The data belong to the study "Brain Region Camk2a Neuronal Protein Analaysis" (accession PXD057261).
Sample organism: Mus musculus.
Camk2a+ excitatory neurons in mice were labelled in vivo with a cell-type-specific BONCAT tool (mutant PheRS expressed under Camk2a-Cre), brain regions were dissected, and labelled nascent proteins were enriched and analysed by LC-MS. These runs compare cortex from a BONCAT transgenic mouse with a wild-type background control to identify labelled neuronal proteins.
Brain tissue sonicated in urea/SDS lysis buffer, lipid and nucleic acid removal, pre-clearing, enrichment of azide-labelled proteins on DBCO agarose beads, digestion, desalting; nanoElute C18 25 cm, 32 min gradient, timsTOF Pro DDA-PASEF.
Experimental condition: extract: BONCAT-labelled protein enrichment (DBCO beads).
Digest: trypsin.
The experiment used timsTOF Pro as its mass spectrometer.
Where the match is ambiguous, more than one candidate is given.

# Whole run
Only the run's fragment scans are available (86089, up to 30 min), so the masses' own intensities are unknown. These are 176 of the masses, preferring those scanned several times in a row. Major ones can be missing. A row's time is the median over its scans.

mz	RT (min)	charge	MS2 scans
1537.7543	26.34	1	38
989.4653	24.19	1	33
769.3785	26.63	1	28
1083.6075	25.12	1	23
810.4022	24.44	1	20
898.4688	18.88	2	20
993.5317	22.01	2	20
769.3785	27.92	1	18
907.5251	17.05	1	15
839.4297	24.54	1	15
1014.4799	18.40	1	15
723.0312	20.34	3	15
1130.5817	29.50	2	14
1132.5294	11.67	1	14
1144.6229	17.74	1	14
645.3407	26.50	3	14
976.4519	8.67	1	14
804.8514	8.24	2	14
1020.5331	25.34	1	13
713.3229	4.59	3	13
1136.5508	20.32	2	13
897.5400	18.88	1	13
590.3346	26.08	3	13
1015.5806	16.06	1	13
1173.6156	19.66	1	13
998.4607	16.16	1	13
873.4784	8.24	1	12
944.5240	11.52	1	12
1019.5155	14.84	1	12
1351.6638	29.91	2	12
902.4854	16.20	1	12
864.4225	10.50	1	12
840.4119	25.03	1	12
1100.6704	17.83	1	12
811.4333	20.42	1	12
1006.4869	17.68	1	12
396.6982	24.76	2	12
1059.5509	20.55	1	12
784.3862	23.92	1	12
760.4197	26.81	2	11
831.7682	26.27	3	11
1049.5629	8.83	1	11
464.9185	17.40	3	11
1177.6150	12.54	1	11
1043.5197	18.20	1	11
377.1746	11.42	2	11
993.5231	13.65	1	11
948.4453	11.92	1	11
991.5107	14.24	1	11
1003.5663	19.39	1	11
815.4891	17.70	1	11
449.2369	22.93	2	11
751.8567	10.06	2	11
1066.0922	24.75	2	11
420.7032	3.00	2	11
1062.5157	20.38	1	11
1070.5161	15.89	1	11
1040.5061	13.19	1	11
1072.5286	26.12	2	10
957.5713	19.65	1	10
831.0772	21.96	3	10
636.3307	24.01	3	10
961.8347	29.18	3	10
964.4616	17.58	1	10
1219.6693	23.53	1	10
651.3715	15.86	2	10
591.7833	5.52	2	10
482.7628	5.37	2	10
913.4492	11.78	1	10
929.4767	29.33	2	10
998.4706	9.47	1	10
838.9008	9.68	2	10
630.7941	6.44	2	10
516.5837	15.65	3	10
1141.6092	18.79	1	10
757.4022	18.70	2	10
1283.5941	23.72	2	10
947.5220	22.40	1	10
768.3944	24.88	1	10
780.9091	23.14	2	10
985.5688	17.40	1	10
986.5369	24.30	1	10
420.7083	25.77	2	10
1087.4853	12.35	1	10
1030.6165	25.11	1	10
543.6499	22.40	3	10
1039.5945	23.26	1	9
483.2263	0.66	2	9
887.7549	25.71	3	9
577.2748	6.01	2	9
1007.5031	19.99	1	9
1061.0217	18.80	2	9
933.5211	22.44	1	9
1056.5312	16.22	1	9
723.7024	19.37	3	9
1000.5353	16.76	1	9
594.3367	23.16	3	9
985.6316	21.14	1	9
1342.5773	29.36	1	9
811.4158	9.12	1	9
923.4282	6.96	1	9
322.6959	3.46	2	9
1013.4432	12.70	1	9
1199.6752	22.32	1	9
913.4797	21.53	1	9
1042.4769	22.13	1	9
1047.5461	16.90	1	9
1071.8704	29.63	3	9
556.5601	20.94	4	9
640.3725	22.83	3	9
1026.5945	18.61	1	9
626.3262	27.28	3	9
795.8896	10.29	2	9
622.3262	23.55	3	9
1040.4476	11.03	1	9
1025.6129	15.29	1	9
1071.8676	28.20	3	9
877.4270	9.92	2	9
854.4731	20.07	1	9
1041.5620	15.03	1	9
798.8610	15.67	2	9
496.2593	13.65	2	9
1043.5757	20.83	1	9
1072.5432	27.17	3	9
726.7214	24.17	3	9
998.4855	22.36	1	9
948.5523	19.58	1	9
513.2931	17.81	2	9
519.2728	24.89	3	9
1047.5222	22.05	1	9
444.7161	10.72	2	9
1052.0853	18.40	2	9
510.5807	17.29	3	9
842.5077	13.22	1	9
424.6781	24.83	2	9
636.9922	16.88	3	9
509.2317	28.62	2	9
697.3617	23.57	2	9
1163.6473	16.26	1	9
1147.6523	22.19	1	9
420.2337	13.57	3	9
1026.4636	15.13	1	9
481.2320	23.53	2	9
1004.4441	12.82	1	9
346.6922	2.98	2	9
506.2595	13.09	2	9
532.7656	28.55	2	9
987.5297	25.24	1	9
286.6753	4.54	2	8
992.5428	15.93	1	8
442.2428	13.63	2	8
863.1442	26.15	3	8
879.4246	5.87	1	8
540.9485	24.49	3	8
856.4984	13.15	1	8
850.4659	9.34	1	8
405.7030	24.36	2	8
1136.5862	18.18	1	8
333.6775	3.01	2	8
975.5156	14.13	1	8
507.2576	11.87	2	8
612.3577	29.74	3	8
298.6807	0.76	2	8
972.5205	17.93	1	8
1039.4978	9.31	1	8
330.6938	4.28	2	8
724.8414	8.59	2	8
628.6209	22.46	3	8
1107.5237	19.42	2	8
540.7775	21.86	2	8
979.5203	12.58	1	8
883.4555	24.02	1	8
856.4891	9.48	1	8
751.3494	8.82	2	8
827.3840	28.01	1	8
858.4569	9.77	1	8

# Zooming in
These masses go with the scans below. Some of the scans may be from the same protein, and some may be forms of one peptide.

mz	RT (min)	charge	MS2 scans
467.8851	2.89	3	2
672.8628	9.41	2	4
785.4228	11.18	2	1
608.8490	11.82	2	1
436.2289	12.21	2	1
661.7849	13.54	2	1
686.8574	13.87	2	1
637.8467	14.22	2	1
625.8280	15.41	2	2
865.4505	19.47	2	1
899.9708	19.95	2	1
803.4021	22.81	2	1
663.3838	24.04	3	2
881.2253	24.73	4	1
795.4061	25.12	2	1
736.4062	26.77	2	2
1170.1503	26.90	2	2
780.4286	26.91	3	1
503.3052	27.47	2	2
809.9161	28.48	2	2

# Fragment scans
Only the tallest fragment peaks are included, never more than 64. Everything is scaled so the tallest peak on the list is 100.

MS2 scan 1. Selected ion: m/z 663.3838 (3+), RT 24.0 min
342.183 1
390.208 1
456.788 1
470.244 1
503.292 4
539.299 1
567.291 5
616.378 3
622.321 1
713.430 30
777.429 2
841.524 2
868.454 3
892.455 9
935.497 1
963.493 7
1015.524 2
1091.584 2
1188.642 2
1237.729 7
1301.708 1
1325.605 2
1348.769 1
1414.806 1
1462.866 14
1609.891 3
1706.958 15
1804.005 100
Match: IAPPFPQPLDAKPLLSQR - 99%
Peaks accounted for: 390.208 -> y3 | 503.292 -> y4 | 616.378 -> y5 | 713.430 -> y6 | 841.524 -> y7 | 456.788 -> y8++ | 1237.729 -> y11 | 1609.891 -> y14 | 1706.958 -> y15 | 1804.005 -> y16 | 1348.769 -> y12-NH3 | 342.183 -> int PPF | 567.291 -> int PPFPQ | 622.321 -> int PQPLDA

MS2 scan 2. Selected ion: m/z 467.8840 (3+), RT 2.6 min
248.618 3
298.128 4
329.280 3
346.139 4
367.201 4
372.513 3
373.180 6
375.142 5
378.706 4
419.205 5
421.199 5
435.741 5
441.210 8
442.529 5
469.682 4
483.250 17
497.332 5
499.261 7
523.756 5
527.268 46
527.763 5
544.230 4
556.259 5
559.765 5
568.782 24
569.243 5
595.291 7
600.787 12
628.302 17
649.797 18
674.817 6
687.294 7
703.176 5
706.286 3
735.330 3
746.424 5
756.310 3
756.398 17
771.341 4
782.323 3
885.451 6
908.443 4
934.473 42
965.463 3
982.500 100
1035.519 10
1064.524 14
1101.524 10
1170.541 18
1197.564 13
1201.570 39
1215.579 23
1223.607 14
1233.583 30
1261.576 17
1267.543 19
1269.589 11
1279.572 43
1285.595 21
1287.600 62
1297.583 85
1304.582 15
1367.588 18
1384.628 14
Match: NSM[Oxidation]APEKENHTK - 99%
Peaks accounted for: 499.261 -> y4 | 628.302 -> y5 | 756.398 -> y6 | 378.706 -> y6++ | 885.451 -> y7 | 982.500 -> y8 | 527.268 -> y9++ | 600.787 -> y10++ | 1287.600 -> y11 | 965.463 -> y8-NH3 | 1035.519 -> y9-H2O | 1223.607 -> y11-CH4SO | 1269.589 -> y11-H2O | 569.243 -> b10-NH3++

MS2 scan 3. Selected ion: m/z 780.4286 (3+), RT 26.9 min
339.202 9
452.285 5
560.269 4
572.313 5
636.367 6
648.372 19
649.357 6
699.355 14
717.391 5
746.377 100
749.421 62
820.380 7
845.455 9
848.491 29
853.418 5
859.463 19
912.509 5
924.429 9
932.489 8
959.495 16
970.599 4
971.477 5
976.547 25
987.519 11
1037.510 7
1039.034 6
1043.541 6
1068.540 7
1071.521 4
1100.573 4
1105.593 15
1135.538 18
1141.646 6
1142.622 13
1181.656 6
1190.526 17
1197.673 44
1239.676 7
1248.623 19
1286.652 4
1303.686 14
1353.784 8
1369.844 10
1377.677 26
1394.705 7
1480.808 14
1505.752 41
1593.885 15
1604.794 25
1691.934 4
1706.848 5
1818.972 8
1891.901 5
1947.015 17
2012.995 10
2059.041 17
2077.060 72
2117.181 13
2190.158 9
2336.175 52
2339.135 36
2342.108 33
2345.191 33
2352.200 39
Match: VTIQQFQSPLPIQIPSSQATR - 90%
Peaks accounted for: 746.377 -> y7 | 859.463 -> y8 | 987.519 -> y9 | 1197.673 -> y11 | 717.391 -> b6 | 845.455 -> b7 | 932.489 -> b8 | 1142.622 -> b10 | 1239.676 -> b11 | 1480.808 -> b13 | 1593.885 -> b14 | 339.202 -> int PIQ | 452.285 -> int LPIQ | 636.367 -> int PIQIPS

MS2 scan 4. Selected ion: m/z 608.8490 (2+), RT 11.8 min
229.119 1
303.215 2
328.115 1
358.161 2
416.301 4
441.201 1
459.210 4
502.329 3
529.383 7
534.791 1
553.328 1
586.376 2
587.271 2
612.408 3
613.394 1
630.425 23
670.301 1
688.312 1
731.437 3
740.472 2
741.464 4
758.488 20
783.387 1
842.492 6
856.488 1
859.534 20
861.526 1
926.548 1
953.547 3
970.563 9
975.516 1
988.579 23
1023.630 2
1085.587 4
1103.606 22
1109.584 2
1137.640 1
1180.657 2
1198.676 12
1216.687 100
Match: LDETQTLLRK - 99%
Peaks accounted for: 303.215 -> y2 | 416.301 -> y3 | 529.383 -> y4 | 630.425 -> y5 | 758.488 -> y6 | 859.534 -> y7 | 988.579 -> y8 | 1103.606 -> y9 | 229.119 -> b2 | 358.161 -> b3 | 459.210 -> b4 | 587.271 -> b5 | 688.312 -> b6 | 612.408 -> y5-H2O | 613.394 -> y5-NH3 | 740.472 -> y6-H2O | 741.464 -> y6-NH3 | 970.563 -> y8-H2O | 1085.587 -> y9-H2O | 441.201 -> b4-H2O | 670.301 -> b6-H2O | 783.387 -> b7-H2O | 1216.687 -> precursor

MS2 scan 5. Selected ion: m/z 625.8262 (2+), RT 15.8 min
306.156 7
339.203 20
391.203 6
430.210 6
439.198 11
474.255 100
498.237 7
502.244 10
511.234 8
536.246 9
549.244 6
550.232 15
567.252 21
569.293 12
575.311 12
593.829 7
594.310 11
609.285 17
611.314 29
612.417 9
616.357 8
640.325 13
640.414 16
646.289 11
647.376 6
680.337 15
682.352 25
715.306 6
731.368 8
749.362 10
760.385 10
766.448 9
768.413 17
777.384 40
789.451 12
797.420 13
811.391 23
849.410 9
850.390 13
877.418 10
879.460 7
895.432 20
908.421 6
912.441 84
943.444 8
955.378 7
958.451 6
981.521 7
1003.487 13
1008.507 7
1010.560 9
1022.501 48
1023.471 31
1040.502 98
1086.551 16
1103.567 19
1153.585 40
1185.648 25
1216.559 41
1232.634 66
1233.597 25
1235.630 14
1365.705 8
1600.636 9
Match: PLQTEAHPETK - 99%
Peaks accounted for: 474.255 -> y4 | 611.314 -> y5 | 306.156 -> y5++ | 682.352 -> y6 | 811.391 -> y7 | 912.441 -> y8 | 1040.502 -> y9 | 1153.585 -> y10 | 339.203 -> b3 | 569.293 -> b5 | 640.325 -> b6 | 777.384 -> b7 | 1003.487 -> b9 | 502.244 -> b9++ | 1022.501 -> y9-H2O | 1023.471 -> y9-NH3

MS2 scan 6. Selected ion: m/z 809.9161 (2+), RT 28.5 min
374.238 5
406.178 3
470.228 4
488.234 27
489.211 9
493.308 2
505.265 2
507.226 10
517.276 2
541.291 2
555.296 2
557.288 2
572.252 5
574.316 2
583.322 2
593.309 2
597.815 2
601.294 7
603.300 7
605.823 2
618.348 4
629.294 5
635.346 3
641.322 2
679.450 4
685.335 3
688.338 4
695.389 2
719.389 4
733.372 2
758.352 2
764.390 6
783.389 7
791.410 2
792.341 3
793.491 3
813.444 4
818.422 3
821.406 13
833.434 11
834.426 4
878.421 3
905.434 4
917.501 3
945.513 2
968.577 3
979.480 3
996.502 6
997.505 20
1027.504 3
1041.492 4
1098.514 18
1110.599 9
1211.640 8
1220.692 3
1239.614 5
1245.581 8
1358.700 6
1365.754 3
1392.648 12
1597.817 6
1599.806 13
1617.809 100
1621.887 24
Match: LIFFGGYGYLPEDK - 99%
Peaks accounted for: 488.234 -> y4 | 764.390 -> y6 | 821.406 -> y7 | 1041.492 -> y9 | 1098.514 -> y10 | 1245.581 -> y11 | 1392.648 -> y12 | 470.228 -> y4-H2O

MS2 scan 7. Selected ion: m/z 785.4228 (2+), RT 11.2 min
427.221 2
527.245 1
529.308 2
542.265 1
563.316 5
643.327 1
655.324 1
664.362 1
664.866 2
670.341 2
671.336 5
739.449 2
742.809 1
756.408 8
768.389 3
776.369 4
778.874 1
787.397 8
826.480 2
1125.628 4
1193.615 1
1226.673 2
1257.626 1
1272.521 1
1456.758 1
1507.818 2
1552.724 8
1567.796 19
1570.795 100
Match: LETTPTTSPLPERK - 90%
Peaks accounted for: 529.308 -> y4 | 739.449 -> y6 | 826.480 -> y7 | 1125.628 -> y10 | 563.316 -> y10++ | 1226.673 -> y11 | 664.362 -> y12++ | 1456.758 -> y13 | 643.327 -> b6 | 427.221 -> b4-H2O

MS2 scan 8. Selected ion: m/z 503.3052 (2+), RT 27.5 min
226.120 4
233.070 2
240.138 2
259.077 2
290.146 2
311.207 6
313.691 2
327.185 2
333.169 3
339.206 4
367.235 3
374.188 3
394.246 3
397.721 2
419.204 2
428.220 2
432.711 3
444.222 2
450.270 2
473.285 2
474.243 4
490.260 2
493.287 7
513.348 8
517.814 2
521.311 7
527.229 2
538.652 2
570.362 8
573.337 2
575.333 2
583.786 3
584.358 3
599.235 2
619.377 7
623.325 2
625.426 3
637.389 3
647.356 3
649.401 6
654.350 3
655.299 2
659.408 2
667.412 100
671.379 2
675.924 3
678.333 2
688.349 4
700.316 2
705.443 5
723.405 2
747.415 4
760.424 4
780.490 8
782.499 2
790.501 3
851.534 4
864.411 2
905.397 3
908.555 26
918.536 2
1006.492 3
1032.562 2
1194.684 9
Match: PGALPGPGLVK - 99%
Peaks accounted for: 513.348 -> y5 | 570.362 -> y6 | 667.412 -> y7 | 780.490 -> y8 | 851.534 -> y9 | 908.555 -> y10 | 226.120 -> b3 | 339.206 -> b4 | 647.356 -> b8 | 760.424 -> b9 | 311.207 -> a4 | 367.235 -> int PGLV | 521.311 -> int PGPGLV

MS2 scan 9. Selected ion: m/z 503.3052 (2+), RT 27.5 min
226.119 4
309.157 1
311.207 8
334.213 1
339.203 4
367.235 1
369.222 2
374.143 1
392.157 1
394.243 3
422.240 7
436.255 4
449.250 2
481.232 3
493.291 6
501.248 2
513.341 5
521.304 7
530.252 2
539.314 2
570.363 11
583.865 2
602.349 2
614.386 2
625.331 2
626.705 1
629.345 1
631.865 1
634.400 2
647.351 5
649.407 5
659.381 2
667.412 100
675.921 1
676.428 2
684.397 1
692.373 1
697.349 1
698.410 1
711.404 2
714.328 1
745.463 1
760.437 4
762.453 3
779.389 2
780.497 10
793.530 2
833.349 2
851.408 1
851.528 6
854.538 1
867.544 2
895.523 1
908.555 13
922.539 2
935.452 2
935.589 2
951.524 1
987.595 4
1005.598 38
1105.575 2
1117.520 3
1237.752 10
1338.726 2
The same precursor as scan 8 and at about the same time. The peaks in common include scan 8's b8, b9, y5, y6, y7, y8, y9 and y10.
Match: PGALPGPGLVK - 99%
Peaks accounted for: 513.341 -> y5 | 570.363 -> y6 | 667.412 -> y7 | 334.213 -> y7++ | 780.497 -> y8 | 851.528 -> y9 | 908.555 -> y10 | 226.119 -> b3 | 339.203 -> b4 | 436.255 -> b5 | 647.351 -> b8 | 760.437 -> b9 | 629.345 -> b8-H2O | 311.207 -> a4 | 309.157 -> int PGPG | 367.235 -> int PGLV | 422.240 -> int PGPGL

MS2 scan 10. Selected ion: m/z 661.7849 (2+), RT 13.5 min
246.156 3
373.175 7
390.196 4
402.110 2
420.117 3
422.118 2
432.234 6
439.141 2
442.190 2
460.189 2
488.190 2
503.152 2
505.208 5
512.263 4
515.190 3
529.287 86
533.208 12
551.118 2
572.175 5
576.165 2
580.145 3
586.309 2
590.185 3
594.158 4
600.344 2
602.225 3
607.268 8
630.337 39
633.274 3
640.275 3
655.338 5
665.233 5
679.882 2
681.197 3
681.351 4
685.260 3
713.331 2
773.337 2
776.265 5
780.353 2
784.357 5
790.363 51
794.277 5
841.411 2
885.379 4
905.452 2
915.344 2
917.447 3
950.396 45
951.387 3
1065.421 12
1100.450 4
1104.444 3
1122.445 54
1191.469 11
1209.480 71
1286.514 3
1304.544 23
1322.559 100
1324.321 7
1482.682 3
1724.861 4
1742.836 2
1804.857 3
Match: LSGDC[Carbamidomethyl]C[Carbamidomethyl]TPWAR - 99%
Peaks accounted for: 246.156 -> y2 | 432.234 -> y3 | 529.287 -> y4 | 630.337 -> y5 | 790.363 -> y6 | 950.396 -> y7 | 1065.421 -> y8 | 1122.445 -> y9 | 1209.480 -> y10 | 373.175 -> b4 | 533.208 -> b5 | 794.277 -> b7 | 512.263 -> y4-NH3 | 773.337 -> y6-NH3 | 1104.444 -> y9-H2O | 1191.469 -> y10-H2O | 515.190 -> b5-H2O | 776.265 -> b7-H2O | 505.208 -> a5 | 1322.559 -> precursor | 420.117 -> int SGDC[Carbamidomethyl] | 422.118 -> int C[Carbamidomethyl]C[Carbamidomethyl]T

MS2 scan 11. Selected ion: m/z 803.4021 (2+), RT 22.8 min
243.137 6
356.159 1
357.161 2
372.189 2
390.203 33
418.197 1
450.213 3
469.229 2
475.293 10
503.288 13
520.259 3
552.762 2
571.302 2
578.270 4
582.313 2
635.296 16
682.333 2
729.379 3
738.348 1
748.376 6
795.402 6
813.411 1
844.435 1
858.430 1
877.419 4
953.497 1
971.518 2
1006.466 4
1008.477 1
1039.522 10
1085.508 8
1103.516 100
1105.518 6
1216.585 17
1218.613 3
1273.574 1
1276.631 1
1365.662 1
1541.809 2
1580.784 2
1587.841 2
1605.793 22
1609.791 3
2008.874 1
Match: LEFLPEEIGQM[Oxidation]QR - 99%
Peaks accounted for: 450.213 -> y3 | 578.270 -> y4 | 635.296 -> y5 | 748.376 -> y6 | 877.419 -> y7 | 1006.466 -> y8 | 1103.516 -> y9 | 1216.585 -> y10 | 682.333 -> y11++ | 243.137 -> b2 | 390.203 -> b3 | 503.288 -> b4 | 729.379 -> b6 | 858.430 -> b7 | 971.518 -> b8 | 1039.522 -> y9-CH4SO | 1085.508 -> y9-H2O | 738.348 -> y12-NH3++ | 372.189 -> b3-H2O | 953.497 -> b8-H2O | 475.293 -> a4 | 1605.793 -> precursor | 469.229 -> int LPEE

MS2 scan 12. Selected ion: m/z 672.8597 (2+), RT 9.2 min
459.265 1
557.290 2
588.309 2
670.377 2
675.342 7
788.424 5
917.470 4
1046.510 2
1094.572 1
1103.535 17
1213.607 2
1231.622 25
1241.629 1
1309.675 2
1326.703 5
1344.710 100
Match: IKGEELSEANVR - 99%
Peaks accounted for: 459.265 -> y4 | 588.309 -> y5 | 675.342 -> y6 | 788.424 -> y7 | 917.470 -> y8 | 1046.510 -> y9 | 1103.535 -> y10 | 1231.622 -> y11 | 557.290 -> b5 | 670.377 -> b6 | 1213.607 -> y11-H2O | 1344.710 -> precursor

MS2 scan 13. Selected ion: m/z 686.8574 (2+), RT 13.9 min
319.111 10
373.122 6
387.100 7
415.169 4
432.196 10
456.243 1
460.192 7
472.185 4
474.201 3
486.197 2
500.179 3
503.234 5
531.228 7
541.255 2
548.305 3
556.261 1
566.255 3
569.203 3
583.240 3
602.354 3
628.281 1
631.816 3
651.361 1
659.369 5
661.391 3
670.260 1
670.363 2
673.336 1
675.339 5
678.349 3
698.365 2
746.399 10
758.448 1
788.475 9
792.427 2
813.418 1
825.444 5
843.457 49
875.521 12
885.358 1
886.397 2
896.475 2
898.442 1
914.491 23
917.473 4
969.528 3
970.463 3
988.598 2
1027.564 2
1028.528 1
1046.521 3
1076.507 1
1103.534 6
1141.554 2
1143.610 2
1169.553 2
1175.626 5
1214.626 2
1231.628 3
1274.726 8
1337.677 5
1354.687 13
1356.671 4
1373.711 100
Match: [Formyl]-IKGEELSEANVR - 40%
Peaks accounted for: 675.339 -> y6 | 917.473 -> y8 | 1046.521 -> y9 | 1103.534 -> y10 | 1231.628 -> y11 | 456.243 -> b4 | 698.365 -> b6 | 541.255 -> b10-H2O++ | 678.349 -> precursor-NH3++

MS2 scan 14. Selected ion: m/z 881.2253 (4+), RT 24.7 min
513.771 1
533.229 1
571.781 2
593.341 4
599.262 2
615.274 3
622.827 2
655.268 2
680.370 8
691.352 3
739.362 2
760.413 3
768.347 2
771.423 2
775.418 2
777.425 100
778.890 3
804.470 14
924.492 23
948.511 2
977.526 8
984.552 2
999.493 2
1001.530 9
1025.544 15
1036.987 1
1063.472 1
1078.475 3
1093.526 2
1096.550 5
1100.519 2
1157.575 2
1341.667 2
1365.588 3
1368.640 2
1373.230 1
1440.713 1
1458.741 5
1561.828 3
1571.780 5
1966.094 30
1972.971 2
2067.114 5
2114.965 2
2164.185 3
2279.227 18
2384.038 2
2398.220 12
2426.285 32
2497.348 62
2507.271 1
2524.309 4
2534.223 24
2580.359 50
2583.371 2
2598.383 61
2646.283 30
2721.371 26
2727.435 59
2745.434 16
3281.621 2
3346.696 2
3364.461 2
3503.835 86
Match: LKDEVLKETVTQRPGATVPTDFATFPSSAFLR - 90%
Peaks accounted for: 593.341 -> y5 | 680.370 -> y6 | 777.425 -> y7 | 924.492 -> y8 | 1025.544 -> y9 | 778.890 -> y14++ | 1966.094 -> b18 | 2164.185 -> b20 | 2279.227 -> b21 | 760.413 -> b21+++ | 2426.285 -> b22 | 2497.348 -> b23 | 2598.383 -> b24 | 2745.434 -> b25 | 1373.230 -> b25++ | 1341.667 -> y12-NH3 | 2580.359 -> b24-H2O | 2727.435 -> b25-H2O

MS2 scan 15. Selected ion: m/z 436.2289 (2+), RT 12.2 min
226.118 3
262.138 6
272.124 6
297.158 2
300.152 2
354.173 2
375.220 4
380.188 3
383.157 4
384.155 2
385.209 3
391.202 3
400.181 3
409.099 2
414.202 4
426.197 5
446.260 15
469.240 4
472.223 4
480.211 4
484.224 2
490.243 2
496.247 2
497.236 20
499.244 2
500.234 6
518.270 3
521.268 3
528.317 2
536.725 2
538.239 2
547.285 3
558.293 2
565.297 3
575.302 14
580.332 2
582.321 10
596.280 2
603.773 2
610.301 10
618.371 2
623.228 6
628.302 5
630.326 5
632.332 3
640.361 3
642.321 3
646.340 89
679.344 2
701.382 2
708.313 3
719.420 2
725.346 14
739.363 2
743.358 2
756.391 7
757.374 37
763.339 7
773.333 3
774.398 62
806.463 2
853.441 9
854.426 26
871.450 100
Match: PQAEALDK - 99%
Peaks accounted for: 262.138 -> y2 | 375.220 -> y3 | 446.260 -> y4 | 575.302 -> y5 | 646.340 -> y6 | 774.398 -> y7 | 226.118 -> b2 | 297.158 -> b3 | 426.197 -> b4 | 497.236 -> b5 | 725.346 -> b7 | 756.391 -> y7-H2O | 757.374 -> y7-NH3 | 480.211 -> b5-NH3 | 708.313 -> b7-NH3 | 469.240 -> a5 | 871.450 -> precursor | 272.124 -> int AEA | 300.152 -> int ALD | 385.209 -> int AEAL | 400.181 -> int QAEA

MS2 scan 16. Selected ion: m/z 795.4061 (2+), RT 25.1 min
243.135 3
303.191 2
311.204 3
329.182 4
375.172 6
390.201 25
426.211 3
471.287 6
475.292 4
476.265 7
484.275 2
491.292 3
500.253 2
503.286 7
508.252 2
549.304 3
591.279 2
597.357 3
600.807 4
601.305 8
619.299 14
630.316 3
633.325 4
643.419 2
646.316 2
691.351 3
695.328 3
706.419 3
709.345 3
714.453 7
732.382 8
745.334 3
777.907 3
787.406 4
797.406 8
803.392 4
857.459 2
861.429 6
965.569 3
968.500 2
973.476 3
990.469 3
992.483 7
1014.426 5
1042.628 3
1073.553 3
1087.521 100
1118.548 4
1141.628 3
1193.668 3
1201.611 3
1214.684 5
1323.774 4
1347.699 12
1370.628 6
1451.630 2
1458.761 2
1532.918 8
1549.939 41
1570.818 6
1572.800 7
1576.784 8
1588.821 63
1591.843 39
Against scan 11, the neutral mass is about 15.99 Da lighter. The peaks in common include scan 11's b2, b3 and b4. Shifted by that mass: that scan's y5 to 619.299, y6 to 732.382, y7 to 861.429, y8 to 990.469, y9 to 1087.521.
Match: LEFLPEEIGQMQR - 99%
Peaks accounted for: 619.299 -> y5 | 732.382 -> y6 | 861.429 -> y7 | 990.469 -> y8 | 1087.521 -> y9 | 600.807 -> y10++ | 243.135 -> b2 | 390.201 -> b3 | 503.286 -> b4 | 475.292 -> a4

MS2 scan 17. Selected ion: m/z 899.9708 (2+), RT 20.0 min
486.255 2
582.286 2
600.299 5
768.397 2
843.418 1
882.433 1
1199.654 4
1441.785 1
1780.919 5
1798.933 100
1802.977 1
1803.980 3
Match: LEDKNPAGGAALLSEWK - 90%
Peaks accounted for: 1199.654 -> y12 | 1441.785 -> y14 | 843.418 -> y16++ | 486.255 -> b4 | 600.299 -> b5 | 768.397 -> b7 | 882.433 -> b9 | 582.286 -> b5-H2O | 1798.933 -> precursor

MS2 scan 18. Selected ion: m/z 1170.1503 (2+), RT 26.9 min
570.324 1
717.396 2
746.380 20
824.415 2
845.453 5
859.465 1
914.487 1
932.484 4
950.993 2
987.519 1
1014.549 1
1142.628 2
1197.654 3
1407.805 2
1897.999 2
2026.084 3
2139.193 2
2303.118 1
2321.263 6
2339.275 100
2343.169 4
Same neutral mass as scan 3, in a different charge state and at about the same time. Shared peaks include that scan's b6, b7, b8, b10, y7, y8, y9 and y11.
Match: VTIQQFQSPLPIQIPSSQATR - 99%
Peaks accounted for: 746.380 -> y7 | 859.465 -> y8 | 987.519 -> y9 | 1197.654 -> y11 | 1407.805 -> y13 | 1897.999 -> y17 | 2026.084 -> y18 | 2139.193 -> y19 | 570.324 -> b5 | 717.396 -> b6 | 845.453 -> b7 | 932.484 -> b8 | 1142.628 -> b10 | 914.487 -> b8-H2O | 2339.275 -> precursor

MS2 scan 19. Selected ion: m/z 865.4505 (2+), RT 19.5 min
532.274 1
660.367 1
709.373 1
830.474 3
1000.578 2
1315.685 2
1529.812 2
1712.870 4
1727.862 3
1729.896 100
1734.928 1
Match: AEITDAEGLGLKLEDR - 90%
Peaks accounted for: 532.274 -> y4 | 660.367 -> y5 | 830.474 -> y7 | 1000.578 -> y9 | 1315.685 -> y12 | 1529.812 -> y14 | 1729.896 -> precursor

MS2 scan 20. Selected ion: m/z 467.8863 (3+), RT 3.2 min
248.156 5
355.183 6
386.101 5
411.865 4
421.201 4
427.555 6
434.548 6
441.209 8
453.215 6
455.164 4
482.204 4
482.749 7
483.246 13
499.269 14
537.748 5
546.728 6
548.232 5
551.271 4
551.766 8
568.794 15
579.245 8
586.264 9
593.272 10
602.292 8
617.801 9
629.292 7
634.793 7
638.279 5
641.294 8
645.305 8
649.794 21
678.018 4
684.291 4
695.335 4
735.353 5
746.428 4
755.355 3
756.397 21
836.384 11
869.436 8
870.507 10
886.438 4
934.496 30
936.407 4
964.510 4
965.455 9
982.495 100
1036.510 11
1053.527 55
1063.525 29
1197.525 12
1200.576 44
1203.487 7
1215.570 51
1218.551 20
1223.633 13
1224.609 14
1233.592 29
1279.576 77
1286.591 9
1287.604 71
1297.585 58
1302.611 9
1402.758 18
Same precursor as scan 2. Recurring here: that scan's y4, y6, y8 and y11.
Match: NSM[Oxidation]APEKENHTK - 99%
Peaks accounted for: 248.156 -> y2 | 499.269 -> y4 | 756.397 -> y6 | 982.495 -> y8 | 1053.527 -> y9 | 1200.576 -> y10 | 1287.604 -> y11 | 965.455 -> y8-NH3 | 482.749 -> y8-H2O++ | 483.246 -> y8-NH3++ | 1036.510 -> y9-NH3

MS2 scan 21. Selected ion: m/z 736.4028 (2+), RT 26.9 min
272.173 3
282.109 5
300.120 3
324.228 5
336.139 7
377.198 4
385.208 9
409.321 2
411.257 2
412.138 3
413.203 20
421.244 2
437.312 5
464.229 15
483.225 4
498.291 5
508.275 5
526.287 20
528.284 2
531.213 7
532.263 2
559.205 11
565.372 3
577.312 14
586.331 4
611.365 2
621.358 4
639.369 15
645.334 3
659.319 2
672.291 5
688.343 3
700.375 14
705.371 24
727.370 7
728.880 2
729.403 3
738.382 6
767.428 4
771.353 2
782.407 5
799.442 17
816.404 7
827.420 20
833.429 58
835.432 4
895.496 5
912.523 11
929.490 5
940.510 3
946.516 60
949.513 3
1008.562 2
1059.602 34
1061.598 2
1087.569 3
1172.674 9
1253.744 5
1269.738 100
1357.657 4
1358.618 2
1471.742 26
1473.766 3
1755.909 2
Match: DSPLLLQQISAMR - 99%
Peaks accounted for: 377.198 -> y3 | 464.229 -> y4 | 577.312 -> y5 | 705.371 -> y6 | 833.429 -> y7 | 946.516 -> y8 | 1059.602 -> y9 | 1172.674 -> y10 | 1269.738 -> y11 | 300.120 -> b3 | 413.203 -> b4 | 526.287 -> b5 | 639.369 -> b6 | 767.428 -> b7 | 895.496 -> b8 | 1008.562 -> b9 | 688.343 -> y6-NH3 | 816.404 -> y7-NH3 | 929.490 -> y8-NH3 | 282.109 -> b3-H2O | 508.275 -> b5-H2O | 621.358 -> b6-H2O | 385.208 -> a4 | 498.291 -> a5 | 324.228 -> int PLL | 411.257 -> int SPLL | 437.312 -> int PLLL | 565.372 -> int PLLLQ

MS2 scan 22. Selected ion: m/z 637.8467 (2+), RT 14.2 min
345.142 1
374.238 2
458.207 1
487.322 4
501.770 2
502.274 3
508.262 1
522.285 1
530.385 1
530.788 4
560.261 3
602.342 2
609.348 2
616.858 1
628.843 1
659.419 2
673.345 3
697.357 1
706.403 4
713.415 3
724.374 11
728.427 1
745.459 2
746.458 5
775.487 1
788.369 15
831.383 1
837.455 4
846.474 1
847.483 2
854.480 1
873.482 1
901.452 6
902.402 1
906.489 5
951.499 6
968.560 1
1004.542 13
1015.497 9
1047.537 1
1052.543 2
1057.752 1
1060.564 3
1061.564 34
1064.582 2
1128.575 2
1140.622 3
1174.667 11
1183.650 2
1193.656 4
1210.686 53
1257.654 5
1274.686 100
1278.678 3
Match: ARM[Oxidation]NALDLNLK - 90%
Peaks accounted for: 374.238 -> y3 | 487.322 -> y4 | 602.342 -> y5 | 1047.537 -> y9 | 560.261 -> b5 | 673.345 -> b6 | 788.369 -> b7 | 901.452 -> b8 | 1015.497 -> b9 | 508.262 -> b9++ | 1128.575 -> b10 | 609.348 -> b6-CH4SO | 724.374 -> b7-CH4SO | 837.455 -> b8-CH4SO | 951.499 -> b9-CH4SO | 1064.582 -> b10-CH4SO | 628.843 -> precursor-H2O++ | 1274.686 -> precursor

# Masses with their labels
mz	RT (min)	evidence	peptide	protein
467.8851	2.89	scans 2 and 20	NSM[Oxidation]APEKENHTK	Hmox2
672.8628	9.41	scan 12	IKGEELSEANVR	Dctn1
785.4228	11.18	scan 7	LETTPTTSPLPERK	Lrrc7
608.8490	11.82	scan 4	LDETQTLLRK	Dctn1
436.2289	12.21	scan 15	PQAEALDK	Ak3
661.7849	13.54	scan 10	LSGDC[Carbamidomethyl]C[Carbamidomethyl]TPWAR	Lrrc7
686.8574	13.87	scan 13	[Formyl]-IKGEELSEANVR (only a guess)	Dctn1, if the peptide is right
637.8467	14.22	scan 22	ARM[Oxidation]NALDLNLK	Hmox2
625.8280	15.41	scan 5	PLQTEAHPETK	Lrrc7
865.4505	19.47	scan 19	AEITDAEGLGLKLEDR	Dctn1
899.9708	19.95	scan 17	LEDKNPAGGAALLSEWK	Smpd3
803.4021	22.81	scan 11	LEFLPEEIGQM[Oxidation]QR	Lrrc7
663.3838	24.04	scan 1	IAPPFPQPLDAKPLLSQR	Lrrc7
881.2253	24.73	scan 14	LKDEVLKETVTQRPGATVPTDFATFPSSAFLR	Dctn1
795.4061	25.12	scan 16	LEFLPEEIGQMQR	Lrrc7
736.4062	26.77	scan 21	DSPLLLQQISAMR	Dctn1
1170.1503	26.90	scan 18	VTIQQFQSPLPIQIPSSQATR	Lrrc7
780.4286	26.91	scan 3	VTIQQFQSPLPIQIPSSQATR	Lrrc7
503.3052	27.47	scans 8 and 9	PGALPGPGLVK	Dctn1
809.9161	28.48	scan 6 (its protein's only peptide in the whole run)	LIFFGGYGYLPEDK	Klhdc2 (rests on one peptide)

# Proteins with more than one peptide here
- Scans 1, 3, 5, 7, 10, 11, 16 and 18: 6 peptides of Leucine-rich repeat-containing protein 7 (Lrrc7, Q80TE7). These scans cover residues 357-369, 408-418, 499-509, 726-743, 862-875 and 1356-1376 of its 1490 residues.
- Scans 2, 20 and 22: 2 peptides of Heme oxygenase 2 (Hmox2, O70252). These scans cover residues 17-28 and 203-213 of its 315 residues.
- Scans 4, 8, 9, 12, 14, 19 and 21: 6 peptides of Dynactin subunit 1 (Dctn1, O08788). These scans cover residues 933-948, 961-972, 998-1007, 1078-1101 and 1205-1236 of its 1281 residues. Scan 13 may belong here too.